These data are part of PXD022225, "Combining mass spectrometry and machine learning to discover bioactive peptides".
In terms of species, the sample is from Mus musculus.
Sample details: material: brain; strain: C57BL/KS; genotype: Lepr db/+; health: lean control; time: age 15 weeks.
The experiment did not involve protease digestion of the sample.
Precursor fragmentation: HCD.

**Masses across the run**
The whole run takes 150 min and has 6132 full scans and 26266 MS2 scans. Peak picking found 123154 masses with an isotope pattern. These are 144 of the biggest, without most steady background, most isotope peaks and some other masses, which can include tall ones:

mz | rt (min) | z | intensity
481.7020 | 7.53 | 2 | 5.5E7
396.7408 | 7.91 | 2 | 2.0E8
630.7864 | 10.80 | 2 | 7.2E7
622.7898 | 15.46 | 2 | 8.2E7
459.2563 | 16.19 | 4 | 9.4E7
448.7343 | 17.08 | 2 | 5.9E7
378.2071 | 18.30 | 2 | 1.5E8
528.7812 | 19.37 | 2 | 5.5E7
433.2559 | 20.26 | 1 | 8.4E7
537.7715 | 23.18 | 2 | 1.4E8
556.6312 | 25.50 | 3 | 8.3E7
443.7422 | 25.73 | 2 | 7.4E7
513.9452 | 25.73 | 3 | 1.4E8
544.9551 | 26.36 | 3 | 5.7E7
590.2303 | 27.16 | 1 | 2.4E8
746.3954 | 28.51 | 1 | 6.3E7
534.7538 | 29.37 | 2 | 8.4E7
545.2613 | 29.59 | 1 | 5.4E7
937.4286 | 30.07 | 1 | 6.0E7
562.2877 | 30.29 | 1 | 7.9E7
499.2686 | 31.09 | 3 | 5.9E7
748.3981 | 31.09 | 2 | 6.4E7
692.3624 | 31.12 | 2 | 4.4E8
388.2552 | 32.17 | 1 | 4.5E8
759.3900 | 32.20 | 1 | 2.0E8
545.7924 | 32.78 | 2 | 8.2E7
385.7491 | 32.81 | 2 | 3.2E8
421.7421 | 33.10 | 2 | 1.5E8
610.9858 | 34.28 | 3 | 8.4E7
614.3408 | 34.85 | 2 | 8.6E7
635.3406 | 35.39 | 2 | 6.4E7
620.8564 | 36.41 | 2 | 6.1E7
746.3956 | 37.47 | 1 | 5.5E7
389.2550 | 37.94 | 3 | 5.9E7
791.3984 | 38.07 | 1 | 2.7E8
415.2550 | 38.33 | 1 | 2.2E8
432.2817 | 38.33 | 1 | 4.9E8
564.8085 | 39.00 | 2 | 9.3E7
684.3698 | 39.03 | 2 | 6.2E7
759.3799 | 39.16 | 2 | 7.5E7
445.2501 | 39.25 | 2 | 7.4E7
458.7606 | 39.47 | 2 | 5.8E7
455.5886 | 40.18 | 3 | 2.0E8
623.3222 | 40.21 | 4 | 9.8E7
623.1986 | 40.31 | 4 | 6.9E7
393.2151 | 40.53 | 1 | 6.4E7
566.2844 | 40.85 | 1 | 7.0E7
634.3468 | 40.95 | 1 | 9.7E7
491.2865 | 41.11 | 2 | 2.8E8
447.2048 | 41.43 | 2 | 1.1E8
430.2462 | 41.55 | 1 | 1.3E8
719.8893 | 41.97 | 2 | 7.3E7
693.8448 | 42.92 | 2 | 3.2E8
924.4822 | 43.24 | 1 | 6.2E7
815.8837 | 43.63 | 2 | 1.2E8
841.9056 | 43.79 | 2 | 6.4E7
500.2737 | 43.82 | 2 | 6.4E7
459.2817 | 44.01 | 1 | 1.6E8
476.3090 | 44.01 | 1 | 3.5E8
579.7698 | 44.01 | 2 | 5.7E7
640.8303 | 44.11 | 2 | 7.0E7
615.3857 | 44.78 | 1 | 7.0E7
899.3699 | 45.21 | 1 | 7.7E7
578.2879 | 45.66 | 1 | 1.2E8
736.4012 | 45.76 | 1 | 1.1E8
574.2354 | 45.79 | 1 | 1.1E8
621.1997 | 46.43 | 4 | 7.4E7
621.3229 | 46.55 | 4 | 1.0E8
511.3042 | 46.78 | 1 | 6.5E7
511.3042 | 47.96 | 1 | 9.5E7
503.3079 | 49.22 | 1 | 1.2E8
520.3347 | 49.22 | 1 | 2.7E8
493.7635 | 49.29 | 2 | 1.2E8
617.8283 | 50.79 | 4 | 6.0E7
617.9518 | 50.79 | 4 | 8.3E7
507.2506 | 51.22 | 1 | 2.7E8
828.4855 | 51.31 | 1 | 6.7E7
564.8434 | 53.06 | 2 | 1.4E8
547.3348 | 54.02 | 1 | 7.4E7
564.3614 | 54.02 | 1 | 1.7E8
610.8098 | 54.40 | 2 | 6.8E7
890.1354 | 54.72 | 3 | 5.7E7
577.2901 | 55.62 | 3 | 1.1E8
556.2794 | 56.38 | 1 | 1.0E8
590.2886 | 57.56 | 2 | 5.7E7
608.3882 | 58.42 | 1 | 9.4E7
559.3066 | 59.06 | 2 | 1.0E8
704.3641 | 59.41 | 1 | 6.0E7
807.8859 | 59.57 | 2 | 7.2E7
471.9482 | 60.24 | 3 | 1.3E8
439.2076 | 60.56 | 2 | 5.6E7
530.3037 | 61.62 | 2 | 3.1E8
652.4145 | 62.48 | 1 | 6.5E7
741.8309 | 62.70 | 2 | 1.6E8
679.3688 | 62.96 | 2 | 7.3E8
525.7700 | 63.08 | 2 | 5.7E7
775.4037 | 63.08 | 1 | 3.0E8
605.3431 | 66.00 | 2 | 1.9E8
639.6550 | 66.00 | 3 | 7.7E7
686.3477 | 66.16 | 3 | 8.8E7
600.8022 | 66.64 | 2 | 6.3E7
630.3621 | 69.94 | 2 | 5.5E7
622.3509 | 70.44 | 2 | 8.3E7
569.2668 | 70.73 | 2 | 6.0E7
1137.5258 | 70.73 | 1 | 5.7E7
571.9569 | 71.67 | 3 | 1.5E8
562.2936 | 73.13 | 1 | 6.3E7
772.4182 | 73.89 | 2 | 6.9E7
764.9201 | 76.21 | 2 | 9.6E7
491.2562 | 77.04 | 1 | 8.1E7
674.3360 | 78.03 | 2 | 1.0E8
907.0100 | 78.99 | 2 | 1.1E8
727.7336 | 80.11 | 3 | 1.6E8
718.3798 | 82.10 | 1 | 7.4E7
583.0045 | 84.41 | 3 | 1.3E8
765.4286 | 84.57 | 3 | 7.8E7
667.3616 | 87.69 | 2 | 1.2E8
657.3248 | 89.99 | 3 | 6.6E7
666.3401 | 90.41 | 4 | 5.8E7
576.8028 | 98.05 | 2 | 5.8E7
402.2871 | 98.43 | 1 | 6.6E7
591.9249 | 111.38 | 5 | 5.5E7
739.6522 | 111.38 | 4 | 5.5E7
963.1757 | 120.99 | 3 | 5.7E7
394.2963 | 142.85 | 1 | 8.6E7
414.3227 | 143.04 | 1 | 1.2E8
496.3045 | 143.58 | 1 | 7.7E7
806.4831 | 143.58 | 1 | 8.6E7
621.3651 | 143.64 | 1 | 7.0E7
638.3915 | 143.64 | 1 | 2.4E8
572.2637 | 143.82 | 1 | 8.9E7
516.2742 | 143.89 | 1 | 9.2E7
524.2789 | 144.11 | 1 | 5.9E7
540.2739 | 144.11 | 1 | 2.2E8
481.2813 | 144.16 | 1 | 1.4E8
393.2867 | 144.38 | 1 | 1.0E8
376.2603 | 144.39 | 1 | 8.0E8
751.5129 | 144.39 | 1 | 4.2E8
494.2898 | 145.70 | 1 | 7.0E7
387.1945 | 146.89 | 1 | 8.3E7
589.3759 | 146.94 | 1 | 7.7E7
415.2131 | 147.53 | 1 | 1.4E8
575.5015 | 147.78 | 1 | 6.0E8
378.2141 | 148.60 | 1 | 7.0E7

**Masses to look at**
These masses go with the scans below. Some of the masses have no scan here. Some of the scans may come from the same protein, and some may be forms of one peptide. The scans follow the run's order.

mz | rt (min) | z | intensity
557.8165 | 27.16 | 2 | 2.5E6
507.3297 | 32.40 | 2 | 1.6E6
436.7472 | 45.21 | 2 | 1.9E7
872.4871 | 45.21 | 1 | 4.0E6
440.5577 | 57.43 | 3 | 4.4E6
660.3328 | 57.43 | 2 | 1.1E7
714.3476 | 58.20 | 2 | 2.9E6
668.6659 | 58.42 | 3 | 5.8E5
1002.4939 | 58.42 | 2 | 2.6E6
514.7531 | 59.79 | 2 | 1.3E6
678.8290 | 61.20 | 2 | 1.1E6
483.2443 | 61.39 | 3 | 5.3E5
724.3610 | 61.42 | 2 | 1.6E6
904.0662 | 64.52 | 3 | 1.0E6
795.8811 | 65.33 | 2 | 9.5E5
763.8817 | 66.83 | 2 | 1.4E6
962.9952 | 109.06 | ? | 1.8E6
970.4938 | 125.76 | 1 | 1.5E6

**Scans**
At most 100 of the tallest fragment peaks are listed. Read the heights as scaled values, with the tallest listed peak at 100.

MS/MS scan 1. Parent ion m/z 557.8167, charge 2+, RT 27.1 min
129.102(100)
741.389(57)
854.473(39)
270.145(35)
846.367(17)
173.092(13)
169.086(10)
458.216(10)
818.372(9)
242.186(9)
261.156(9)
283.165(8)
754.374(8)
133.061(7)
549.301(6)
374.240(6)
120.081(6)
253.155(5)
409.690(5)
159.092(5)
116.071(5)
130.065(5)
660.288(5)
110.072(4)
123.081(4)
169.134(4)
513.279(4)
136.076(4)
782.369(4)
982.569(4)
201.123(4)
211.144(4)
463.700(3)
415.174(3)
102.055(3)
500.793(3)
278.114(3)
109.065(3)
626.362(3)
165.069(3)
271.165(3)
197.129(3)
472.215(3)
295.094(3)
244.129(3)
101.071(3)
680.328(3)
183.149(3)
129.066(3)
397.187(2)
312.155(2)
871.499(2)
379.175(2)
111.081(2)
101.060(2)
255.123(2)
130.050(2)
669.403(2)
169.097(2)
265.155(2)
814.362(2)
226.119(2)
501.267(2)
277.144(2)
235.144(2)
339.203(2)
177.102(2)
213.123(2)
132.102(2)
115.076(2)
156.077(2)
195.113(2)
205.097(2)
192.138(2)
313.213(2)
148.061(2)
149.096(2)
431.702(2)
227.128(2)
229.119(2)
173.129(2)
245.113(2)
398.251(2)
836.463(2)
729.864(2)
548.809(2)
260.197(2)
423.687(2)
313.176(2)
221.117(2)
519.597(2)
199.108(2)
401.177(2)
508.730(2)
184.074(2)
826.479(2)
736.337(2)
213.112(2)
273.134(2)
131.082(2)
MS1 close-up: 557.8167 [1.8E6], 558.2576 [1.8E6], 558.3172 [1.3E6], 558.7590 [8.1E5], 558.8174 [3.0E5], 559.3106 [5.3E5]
Proposed sequence: GAIRDIDLKN
Confidence: very high
Ions assigned: y1 = 133.061, y2 = 261.156, y3 = 374.240, b2 = 129.066, b4 = 398.251, b5 = 513.279, b6 = 626.362, b7 = 741.389, b8 = 854.473, b9 = 982.569, y2-NH3 = 244.129, b8-H2O = 836.463, a2 = 101.071, a8 = 826.479, precursor-H2O^2 = 548.809, precursor-NH3^2 = 549.301

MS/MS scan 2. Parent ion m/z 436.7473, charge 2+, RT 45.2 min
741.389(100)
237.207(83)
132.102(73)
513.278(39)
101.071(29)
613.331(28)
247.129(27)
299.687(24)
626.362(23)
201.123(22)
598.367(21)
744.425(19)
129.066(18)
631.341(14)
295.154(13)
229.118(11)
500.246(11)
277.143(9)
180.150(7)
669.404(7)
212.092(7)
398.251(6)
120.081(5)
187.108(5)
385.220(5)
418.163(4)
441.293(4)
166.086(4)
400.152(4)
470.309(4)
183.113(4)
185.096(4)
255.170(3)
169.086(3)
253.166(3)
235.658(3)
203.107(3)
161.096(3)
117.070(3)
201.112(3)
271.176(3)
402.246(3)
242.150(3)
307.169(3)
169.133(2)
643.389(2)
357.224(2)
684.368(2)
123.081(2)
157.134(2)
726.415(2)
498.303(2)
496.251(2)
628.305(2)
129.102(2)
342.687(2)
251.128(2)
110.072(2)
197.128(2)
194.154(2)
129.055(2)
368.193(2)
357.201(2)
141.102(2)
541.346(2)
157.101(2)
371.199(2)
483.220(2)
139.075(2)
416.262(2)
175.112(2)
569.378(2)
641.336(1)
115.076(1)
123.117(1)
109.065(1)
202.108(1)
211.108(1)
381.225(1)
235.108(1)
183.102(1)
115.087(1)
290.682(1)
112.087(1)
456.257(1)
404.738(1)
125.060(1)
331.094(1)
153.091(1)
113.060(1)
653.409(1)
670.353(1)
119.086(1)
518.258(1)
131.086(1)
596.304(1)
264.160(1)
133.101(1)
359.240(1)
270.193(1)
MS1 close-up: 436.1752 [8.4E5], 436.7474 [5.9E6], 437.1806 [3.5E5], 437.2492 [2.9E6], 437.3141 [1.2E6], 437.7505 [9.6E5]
Against scan 1, this peptide measures about 242.14 Da lighter. Shared peaks include scan 1's b2, b4, b5, b6 and b7. Moved by the same mass: scan 1's y3 to 132.102 (y1 here).
Proposed sequence: GAIRDIDL
Confidence: very high
Ions assigned: y1 = 132.102, y2 = 247.129, y5 = 631.341, y6 = 744.425, b2 = 129.066, b3 = 242.150, b4 = 398.251, b5 = 513.278, b6 = 626.362, b7 = 741.389, b7^2 = 371.199, y2-H2O = 229.118, y5-H2O = 613.331, y5-H2O^2 = 307.169, y6-H2O = 726.415, b4-NH3 = 381.225, b5-NH3 = 496.251, a2 = 101.071, a6 = 598.367, internal IR = 270.193, internal IRD = 385.220, internal AIRD = 456.257, internal IRDI = 498.303, internal RDID = 500.246, imm. R-NH3 = 112.087

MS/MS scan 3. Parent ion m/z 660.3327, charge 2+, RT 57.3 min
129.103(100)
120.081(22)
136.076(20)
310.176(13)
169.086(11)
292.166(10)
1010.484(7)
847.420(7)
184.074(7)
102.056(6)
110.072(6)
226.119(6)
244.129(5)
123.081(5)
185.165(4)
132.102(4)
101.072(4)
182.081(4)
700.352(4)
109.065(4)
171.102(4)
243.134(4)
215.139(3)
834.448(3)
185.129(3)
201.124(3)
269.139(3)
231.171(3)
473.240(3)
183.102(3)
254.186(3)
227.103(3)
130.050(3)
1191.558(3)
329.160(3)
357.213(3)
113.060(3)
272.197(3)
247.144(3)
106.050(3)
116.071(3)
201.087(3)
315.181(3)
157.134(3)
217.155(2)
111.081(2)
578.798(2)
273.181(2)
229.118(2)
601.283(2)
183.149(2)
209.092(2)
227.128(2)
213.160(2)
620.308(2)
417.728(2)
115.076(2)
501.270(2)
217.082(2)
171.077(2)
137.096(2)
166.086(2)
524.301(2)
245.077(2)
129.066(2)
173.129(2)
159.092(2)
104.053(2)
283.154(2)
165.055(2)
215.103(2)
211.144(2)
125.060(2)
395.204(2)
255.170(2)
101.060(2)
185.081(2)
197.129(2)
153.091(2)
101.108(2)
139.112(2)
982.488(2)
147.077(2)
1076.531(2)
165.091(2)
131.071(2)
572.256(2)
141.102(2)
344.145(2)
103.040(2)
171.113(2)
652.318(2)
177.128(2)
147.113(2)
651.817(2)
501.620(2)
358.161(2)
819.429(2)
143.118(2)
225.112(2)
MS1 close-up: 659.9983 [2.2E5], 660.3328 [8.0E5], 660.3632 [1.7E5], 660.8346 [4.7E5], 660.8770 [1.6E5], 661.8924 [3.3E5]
Proposed sequence: KDIEDVFYKY
Confidence: very high
Ions assigned: y1 = 182.081, y2 = 310.176, y3 = 473.240, y4 = 620.308, y8 = 1076.531, y9 = 1191.558, b2 = 244.129, b3 = 357.213, b5 = 601.283, b6 = 700.352, b7 = 847.420, b8 = 1010.484, y2-H2O = 292.166, b2-H2O = 226.119, b2-NH3 = 227.103, a1 = 101.108, a7 = 819.429, a8 = 982.488, precursor-NH3^2 = 651.817, internal EDV = 344.145, internal DIE = 358.161, imm. E = 102.056, imm. F = 120.081, imm. Y = 136.076, precursor-NH3^2 13C = 652.318

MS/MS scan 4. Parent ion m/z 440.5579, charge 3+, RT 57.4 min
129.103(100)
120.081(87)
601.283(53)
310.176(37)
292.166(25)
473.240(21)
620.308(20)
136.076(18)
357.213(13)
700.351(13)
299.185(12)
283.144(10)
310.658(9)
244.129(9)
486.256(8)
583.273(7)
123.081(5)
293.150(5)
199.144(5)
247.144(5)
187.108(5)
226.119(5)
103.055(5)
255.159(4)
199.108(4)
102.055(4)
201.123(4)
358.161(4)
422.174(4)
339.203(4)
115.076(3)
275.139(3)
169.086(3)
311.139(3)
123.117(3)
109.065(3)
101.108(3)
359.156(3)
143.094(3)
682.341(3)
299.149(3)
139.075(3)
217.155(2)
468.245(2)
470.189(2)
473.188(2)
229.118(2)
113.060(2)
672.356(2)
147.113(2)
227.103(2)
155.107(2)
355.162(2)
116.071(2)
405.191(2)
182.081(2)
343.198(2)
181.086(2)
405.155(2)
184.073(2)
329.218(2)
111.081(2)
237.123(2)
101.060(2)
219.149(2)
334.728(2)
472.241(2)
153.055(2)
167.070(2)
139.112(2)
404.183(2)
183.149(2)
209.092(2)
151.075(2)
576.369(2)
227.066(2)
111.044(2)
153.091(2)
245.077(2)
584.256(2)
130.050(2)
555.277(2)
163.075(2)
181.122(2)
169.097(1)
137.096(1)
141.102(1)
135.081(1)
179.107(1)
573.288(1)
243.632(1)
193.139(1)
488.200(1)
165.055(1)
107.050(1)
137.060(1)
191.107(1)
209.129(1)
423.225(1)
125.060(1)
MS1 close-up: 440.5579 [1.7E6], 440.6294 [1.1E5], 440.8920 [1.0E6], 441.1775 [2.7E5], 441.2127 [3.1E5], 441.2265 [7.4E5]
The same neutral mass as scan 3, in a different charge state and at about the same time. Recurring here: that scan's b2, b3, b5, b6, y1, y2, y3 and y4.
Proposed sequence: KDIEDVFYKY
Confidence: very high
Ions assigned: y1 = 182.081, y2 = 310.176, y3 = 473.240, y3^2 = 237.123, y4 = 620.308, y4^2 = 310.658, b2 = 244.129, b3 = 357.213, b4 = 486.256, b4^2 = 243.632, b5 = 601.283, b6 = 700.351, y2-H2O = 292.166, y2-NH3 = 293.150, b2-H2O = 226.119, b2-NH3 = 227.103, b3-H2O = 339.203, b4-H2O = 468.245, b5-H2O = 583.273, b5-NH3 = 584.256, b6-H2O = 682.341, a1 = 101.108, a3 = 329.218, a5 = 573.288, a6 = 672.356, internal DI-CO = 201.123, internal VF-CO = 219.149, internal ED-H2O = 227.066, internal DI = 229.118, internal ED = 245.077, internal VF = 247.144, internal FY-CO = 283.144, internal FY = 311.139, internal DIE = 358.161, internal DIED = 473.188, imm. E = 102.055, imm. F = 120.081, imm. Y = 136.076

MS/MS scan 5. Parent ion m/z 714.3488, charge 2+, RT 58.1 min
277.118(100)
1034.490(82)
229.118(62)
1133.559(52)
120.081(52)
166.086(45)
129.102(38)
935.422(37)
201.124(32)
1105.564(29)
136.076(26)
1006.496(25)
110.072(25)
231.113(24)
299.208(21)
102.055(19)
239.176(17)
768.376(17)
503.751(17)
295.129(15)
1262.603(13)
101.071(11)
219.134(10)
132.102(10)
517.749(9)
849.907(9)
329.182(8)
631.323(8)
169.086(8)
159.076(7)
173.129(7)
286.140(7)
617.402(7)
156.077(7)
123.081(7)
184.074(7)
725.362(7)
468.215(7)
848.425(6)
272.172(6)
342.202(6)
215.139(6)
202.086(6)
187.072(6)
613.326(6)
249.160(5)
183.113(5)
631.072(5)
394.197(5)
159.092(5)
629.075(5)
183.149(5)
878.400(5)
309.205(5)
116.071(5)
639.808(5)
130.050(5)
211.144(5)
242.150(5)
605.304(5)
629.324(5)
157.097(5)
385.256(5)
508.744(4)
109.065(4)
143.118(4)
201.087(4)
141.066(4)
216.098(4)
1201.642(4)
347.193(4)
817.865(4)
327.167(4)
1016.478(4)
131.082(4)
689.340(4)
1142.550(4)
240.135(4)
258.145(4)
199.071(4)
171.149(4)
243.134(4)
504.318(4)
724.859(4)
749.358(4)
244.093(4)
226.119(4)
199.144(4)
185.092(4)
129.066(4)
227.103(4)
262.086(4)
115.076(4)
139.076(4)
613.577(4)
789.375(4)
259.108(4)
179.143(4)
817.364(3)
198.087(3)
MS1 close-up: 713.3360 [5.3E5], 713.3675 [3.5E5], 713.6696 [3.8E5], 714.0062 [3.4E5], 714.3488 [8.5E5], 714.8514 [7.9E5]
Proposed sequence: ADVYRDGTGVVEF
Confidence: very high
Ions assigned: y1 = 166.086, y2 = 295.129, y3 = 394.197, y10 = 1142.550, b2 = 187.072, b3 = 286.140, b5 = 605.304, b8 = 878.400, b9 = 935.422, b9^2 = 468.215, b10 = 1034.490, b10^2 = 517.749, b11 = 1133.559, b12 = 1262.603, y2-H2O = 277.118, b10-H2O = 1016.478, b10-H2O^2 = 508.744, a2 = 159.076, a3 = 258.145, a10 = 1006.496, a11 = 1105.564, internal GV-CO = 129.102, internal GV = 157.097, internal VV-CO = 171.149, internal GTG-H2O = 198.087, internal VV = 199.144, internal VE-CO = 201.124, internal GTG = 216.098, internal VE = 229.118, imm. E = 102.055, imm. F = 120.081, imm. Y = 136.076

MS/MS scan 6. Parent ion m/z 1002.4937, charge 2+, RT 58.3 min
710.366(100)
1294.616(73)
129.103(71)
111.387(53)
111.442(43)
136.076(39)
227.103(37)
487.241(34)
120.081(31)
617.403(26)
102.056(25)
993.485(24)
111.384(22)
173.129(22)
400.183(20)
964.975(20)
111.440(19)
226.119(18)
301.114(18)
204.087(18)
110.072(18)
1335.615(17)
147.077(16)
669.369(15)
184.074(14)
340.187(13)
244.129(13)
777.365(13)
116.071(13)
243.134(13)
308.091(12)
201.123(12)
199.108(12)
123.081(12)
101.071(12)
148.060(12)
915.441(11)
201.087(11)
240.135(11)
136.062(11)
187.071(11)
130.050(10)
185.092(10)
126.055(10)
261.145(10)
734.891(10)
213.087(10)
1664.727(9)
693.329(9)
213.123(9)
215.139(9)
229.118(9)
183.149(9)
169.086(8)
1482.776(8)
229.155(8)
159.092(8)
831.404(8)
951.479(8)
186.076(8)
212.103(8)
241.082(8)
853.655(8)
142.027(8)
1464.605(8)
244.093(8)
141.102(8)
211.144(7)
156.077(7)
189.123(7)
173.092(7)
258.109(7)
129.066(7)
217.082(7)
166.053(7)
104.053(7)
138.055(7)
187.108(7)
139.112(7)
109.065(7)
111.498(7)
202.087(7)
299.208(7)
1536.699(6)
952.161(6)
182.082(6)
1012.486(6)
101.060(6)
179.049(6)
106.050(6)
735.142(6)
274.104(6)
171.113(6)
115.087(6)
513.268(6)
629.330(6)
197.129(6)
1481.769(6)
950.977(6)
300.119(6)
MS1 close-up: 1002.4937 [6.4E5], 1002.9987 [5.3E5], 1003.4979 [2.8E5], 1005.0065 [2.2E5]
Proposed sequence: (+42.01)-SGGGVIRGPAGNNDCRIYVG
Confidence: very high
Ions assigned: y6 = 710.366, y13 = 1335.615, b1 = 130.050, b2 = 187.071, b3 = 244.093, b4 = 301.114, b5 = 400.183, b6 = 513.268, b7 = 669.369, b14 = 1294.616, b16^2 = 777.365, b18^2 = 915.441, b19^2 = 964.975, b16-NH3 = 1536.699, a1 = 102.056, precursor-H2O^2 = 993.485, internal GPA = 226.119, imm. Y = 136.076

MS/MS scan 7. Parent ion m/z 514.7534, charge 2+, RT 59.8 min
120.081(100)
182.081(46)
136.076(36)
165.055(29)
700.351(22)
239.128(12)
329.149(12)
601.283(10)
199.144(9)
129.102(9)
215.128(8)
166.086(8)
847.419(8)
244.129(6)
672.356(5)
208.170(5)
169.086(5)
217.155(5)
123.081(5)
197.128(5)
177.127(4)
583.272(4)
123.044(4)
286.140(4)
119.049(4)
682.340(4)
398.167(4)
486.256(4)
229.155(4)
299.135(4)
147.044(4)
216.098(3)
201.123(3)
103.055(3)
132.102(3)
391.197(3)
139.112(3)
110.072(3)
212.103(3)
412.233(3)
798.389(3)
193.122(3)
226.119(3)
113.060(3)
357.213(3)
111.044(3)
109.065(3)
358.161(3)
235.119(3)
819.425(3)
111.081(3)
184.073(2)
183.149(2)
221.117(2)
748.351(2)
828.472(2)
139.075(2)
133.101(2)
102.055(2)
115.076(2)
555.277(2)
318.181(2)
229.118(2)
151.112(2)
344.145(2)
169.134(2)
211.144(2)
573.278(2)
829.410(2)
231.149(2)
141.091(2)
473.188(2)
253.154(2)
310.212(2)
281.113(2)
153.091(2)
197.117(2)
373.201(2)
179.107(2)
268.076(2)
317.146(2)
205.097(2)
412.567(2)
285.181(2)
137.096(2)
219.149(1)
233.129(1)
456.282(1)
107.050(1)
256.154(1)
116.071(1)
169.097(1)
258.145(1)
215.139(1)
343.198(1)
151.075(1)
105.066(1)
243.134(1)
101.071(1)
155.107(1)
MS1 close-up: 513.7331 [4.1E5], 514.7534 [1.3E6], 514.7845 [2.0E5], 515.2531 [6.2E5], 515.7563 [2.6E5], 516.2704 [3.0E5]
Compared with scan 3, this peptide measures about 291.16 Da lighter. Recurring here: that scan's b2, b3, b5, b6, b7 and y1. Shifted by that mass: that scan's y4 to 329.149 (y2 here).
Proposed sequence: KDIEDVFY
Confidence: very high
Ions assigned: y1 = 182.081, y2 = 329.149, b2 = 244.129, b3 = 357.213, b4 = 486.256, b5 = 601.283, b6 = 700.351, b7 = 847.419, b2-H2O = 226.119, b4-NH3^2 = 235.119, b5-H2O = 583.272, b6-H2O = 682.340, b7-H2O = 829.410, a6 = 672.356, a7 = 819.425, internal DI-CO = 201.123, internal IE-CO = 215.139, internal DI = 229.118, internal IE = 243.134, internal EDV = 344.145, internal DIE = 358.161, internal DIED = 473.188, imm. E = 102.055, imm. F = 120.081, imm. Y = 136.076

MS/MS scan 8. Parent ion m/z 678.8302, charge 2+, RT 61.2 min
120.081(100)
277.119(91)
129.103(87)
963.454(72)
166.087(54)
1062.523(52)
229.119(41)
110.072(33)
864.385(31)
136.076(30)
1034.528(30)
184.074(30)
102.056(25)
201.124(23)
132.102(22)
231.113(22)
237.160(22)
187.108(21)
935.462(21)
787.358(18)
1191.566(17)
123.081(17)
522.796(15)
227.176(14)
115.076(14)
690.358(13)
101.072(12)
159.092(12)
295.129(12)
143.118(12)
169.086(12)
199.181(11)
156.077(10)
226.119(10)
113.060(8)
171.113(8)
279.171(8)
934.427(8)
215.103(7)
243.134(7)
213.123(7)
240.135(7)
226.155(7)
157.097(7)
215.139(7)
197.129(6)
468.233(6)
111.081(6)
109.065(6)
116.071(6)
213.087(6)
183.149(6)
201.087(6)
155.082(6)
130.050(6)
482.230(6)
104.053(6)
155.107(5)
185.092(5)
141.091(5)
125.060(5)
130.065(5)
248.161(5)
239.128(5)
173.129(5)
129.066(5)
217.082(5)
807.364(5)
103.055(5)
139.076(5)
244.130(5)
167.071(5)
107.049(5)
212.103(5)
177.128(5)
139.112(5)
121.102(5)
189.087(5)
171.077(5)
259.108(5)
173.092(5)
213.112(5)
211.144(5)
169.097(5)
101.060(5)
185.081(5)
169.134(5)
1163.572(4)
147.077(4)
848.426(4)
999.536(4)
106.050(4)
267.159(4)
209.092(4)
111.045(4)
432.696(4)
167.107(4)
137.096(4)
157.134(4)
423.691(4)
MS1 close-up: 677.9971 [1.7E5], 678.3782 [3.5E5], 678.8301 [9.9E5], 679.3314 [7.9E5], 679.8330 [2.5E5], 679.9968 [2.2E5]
Against scan 5, this peptide measures about 71.04 Da lighter. Shared peaks include scan 5's y1 and y2. Shifted by that mass, divided by the ion's charge: scan 5's b3 to 215.103 (b2 here), b8 to 807.364 (b7 here), b9 to 864.385 (b8 here), b9^2 to 432.696 (b8^2 here), b10 to 963.454 (b9 here).
Proposed sequence: DVYRDGTGVVEF
Confidence: very high
Ions assigned: y1 = 166.087, y2 = 295.129, b2 = 215.103, b7 = 807.364, b8 = 864.385, b8^2 = 432.696, b9 = 963.454, b9^2 = 482.230, b10 = 1062.523, b11 = 1191.566, y2-H2O = 277.119, b8-H2O^2 = 423.691, a2 = 187.108, a9 = 935.462, a10 = 1034.528, a11 = 1163.572, imm. E = 102.056, imm. F = 120.081, imm. Y = 136.076

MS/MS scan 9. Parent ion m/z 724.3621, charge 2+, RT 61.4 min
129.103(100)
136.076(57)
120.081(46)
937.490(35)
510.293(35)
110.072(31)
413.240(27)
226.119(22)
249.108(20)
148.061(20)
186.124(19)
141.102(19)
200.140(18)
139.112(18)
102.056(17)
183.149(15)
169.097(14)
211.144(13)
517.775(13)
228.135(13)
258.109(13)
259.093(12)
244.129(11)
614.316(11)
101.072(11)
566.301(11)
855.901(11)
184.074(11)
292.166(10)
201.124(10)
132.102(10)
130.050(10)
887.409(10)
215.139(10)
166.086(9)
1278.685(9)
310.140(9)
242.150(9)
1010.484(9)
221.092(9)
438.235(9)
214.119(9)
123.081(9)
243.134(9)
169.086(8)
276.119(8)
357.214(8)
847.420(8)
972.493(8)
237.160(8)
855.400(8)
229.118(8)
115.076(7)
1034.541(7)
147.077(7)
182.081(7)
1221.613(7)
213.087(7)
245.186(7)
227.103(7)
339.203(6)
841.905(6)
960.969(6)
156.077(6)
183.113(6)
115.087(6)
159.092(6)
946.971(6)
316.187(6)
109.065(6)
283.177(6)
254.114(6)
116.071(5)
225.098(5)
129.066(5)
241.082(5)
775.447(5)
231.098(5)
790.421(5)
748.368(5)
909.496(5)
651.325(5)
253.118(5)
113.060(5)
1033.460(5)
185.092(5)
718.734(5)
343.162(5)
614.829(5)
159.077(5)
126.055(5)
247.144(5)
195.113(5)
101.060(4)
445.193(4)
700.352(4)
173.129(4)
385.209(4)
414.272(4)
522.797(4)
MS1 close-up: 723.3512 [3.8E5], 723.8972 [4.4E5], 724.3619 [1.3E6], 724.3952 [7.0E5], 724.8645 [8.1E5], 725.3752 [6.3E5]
Relative to scan 4, this peptide measures about 128.06 Da heavier. Shared peaks include that scan's b2, b3 and b6. Shifted by that mass: that scan's y1 to 310.140 (y3 here), y2 to 438.235 (y4 here), y4 to 748.368 (y6 here).
Proposed sequence: KDIEDVFYKYGA
Confidence: very high
Ions assigned: y2 = 147.077, y3 = 310.140, y4 = 438.235, y6 = 748.368, b2 = 244.129, b3 = 357.214, b6 = 700.352, b7 = 847.420, b8 = 1010.484, b10^2 = 651.325, y2-H2O = 129.066, b2-H2O = 226.119, b2-NH3 = 227.103, b3-H2O = 339.203, imm. E = 102.056, imm. F = 120.081, imm. Y = 136.076

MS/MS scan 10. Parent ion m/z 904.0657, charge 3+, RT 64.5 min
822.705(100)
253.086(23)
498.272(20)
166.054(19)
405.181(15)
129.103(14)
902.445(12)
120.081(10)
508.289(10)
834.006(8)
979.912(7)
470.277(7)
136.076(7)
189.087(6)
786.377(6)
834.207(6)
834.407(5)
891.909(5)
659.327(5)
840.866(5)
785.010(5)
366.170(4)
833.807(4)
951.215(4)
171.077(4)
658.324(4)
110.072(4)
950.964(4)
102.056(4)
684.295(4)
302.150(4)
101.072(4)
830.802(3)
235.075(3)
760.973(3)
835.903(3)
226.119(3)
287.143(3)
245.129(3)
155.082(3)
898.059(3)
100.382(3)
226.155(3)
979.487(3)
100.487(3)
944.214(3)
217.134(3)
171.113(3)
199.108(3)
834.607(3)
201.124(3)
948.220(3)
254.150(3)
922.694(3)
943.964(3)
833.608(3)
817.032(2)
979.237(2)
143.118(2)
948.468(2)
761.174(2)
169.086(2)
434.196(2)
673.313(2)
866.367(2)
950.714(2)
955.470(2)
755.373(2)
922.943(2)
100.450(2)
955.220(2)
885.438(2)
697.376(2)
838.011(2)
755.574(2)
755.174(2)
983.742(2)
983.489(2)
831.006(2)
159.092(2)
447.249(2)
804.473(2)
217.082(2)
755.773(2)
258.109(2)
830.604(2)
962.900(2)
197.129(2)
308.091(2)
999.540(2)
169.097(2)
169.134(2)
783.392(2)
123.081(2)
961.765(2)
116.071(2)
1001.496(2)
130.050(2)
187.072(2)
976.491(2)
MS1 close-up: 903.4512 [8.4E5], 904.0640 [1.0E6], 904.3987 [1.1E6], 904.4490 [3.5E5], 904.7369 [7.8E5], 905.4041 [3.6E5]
Proposed sequence: EDPRDAEDAVYGRDGYDYDGYRL
Confidence: low
Ions assigned: y4 = 508.289, y6 = 786.377, y15^2 = 891.909, y21^3 = 822.705, b6 = 684.295, b17^2 = 962.900, a1 = 102.056, a2 = 217.082, precursor-H2O^3 = 898.059, imm. Y = 136.076

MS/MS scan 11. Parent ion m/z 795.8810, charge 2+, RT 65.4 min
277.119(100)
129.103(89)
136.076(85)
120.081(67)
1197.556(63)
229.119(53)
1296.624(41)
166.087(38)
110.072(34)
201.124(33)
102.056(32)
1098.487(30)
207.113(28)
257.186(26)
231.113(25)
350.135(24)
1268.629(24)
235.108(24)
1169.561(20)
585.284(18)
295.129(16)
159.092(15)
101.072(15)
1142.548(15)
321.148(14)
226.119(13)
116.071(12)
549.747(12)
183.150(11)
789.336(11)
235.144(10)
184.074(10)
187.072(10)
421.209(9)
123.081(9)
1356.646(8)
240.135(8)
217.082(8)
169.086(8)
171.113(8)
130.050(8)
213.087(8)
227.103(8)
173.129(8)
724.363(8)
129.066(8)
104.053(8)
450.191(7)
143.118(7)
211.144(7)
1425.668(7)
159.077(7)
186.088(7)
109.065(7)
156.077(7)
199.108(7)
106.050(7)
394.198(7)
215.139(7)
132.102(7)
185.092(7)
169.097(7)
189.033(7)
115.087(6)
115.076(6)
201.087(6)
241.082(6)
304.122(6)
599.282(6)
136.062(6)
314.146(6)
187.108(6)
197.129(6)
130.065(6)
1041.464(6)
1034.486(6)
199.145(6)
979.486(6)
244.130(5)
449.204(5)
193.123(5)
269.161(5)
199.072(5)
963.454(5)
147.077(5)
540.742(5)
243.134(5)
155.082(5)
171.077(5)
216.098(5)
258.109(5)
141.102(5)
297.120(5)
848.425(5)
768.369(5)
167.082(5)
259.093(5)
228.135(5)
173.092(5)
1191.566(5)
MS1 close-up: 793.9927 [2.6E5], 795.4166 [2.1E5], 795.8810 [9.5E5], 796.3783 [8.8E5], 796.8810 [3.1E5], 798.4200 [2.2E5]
Compared with scan 5, this peptide measures about 163.06 Da heavier. The peaks in common include scan 5's y1, y2, y3 and y10. Moved by the same mass: scan 5's b2 to 350.135 (b3 here), b3 to 449.204 (b4 here), b5 to 768.369 (b6 here), b8 to 1041.464 (b9 here), b9 to 1098.487 (b10 here).
Proposed sequence: YADVYRDGTGVVEF
Confidence: very high
Ions assigned: y1 = 166.087, y2 = 295.129, y3 = 394.198, y9 = 979.486, y10 = 1142.548, y12 = 1356.646, b2 = 235.108, b3 = 350.135, b4 = 449.204, b6 = 768.369, b9 = 1041.464, b10 = 1098.487, b10^2 = 549.747, b11 = 1197.556, b11^2 = 599.282, b12 = 1296.624, b13 = 1425.668, y2-H2O = 277.119, b10-H2O^2 = 540.742, a2 = 207.113, a4 = 421.209, a11 = 1169.561, a12 = 1268.629, internal GT = 159.077, internal AD = 187.072, internal VV = 199.145, internal VE-CO = 201.124, internal GTG = 216.098, internal VE = 229.119, imm. E = 102.056, imm. F = 120.081, imm. Y = 136.076

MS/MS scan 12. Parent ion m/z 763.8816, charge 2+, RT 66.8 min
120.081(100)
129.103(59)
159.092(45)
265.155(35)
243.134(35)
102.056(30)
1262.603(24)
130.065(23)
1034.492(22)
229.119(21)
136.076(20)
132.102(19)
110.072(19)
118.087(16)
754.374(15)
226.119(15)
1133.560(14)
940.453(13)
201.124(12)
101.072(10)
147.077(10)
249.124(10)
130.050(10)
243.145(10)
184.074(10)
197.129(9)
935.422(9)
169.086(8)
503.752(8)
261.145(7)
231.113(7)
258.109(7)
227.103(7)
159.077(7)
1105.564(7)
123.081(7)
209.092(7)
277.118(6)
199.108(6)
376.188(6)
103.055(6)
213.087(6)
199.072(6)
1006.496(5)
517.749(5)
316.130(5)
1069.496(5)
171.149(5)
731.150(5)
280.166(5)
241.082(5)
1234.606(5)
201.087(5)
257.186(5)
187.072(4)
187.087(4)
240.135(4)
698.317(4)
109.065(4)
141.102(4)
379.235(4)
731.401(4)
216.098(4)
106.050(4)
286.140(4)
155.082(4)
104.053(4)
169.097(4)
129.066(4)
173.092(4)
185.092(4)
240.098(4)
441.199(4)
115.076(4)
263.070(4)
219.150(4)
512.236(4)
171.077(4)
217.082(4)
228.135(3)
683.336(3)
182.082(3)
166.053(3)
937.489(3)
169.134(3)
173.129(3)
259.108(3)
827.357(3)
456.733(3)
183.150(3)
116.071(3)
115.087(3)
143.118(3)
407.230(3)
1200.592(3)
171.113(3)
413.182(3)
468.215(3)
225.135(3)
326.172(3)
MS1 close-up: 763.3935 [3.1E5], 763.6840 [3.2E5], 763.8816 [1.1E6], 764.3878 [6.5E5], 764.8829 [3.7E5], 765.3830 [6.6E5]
Against scan 5, this peptide measures about 99.07 Da heavier. Recurring here: scan 5's b2, b3, b9, b9^2, b10, b10^2, b11 and b12. Moved by the same mass: scan 5's y1 to 265.155 (y2 here).
Proposed sequence: ADVYRDGTGVVEFV
Confidence: very high
Ions assigned: y1 = 118.087, y2 = 265.155, b2 = 187.072, b3 = 286.140, b9 = 935.422, b9^2 = 468.215, b10 = 1034.492, b10^2 = 517.749, b11 = 1133.560, b12 = 1262.603, y3-H2O = 376.188, a2 = 159.077, a10 = 1006.496, a11 = 1105.564, a12 = 1234.606, internal GTG = 216.098, imm. E = 102.056, imm. F = 120.081, imm. Y = 136.076

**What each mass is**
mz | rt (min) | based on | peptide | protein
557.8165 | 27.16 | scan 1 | GAIRDIDLKN | Srsf1
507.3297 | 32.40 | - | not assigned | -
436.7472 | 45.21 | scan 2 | GAIRDIDL | Srsf1
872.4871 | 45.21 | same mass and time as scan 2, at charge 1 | GAIRDIDL | Srsf1
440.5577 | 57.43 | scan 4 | KDIEDVFYKY | Srsf1
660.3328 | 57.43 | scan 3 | KDIEDVFYKY | Srsf1
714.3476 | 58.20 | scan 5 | ADVYRDGTGVVEF | Srsf1
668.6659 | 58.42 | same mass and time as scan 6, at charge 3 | (+42.01)-SGGGVIRGPAGNNDCRIYVG | Srsf1
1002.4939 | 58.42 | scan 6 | (+42.01)-SGGGVIRGPAGNNDCRIYVG | Srsf1
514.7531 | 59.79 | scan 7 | KDIEDVFY | Srsf1
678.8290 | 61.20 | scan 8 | DVYRDGTGVVEF | Srsf1
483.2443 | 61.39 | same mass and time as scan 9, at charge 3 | KDIEDVFYKYGA | Srsf1
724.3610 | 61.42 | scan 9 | KDIEDVFYKYGA | Srsf1
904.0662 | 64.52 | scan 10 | EDPRDAEDAVYGRDGYDYDGYRL (uncertain) | Srsf1, if the peptide is right
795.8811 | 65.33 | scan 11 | YADVYRDGTGVVEF | Srsf1
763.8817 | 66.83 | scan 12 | ADVYRDGTGVVEFV | Srsf1
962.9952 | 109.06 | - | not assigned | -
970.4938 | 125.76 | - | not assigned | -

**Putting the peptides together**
- Scans 1, 2, 3, 4, 5, 6, 7, 8, 9, 11 and 12: 10 peptides of Serine/arginine-rich splicing factor 1 (Srsf1, Q6PDM2). These scans cover residues 2-21, 30-49 and 149-163 of its 248 residues. Scan 10 may belong here too.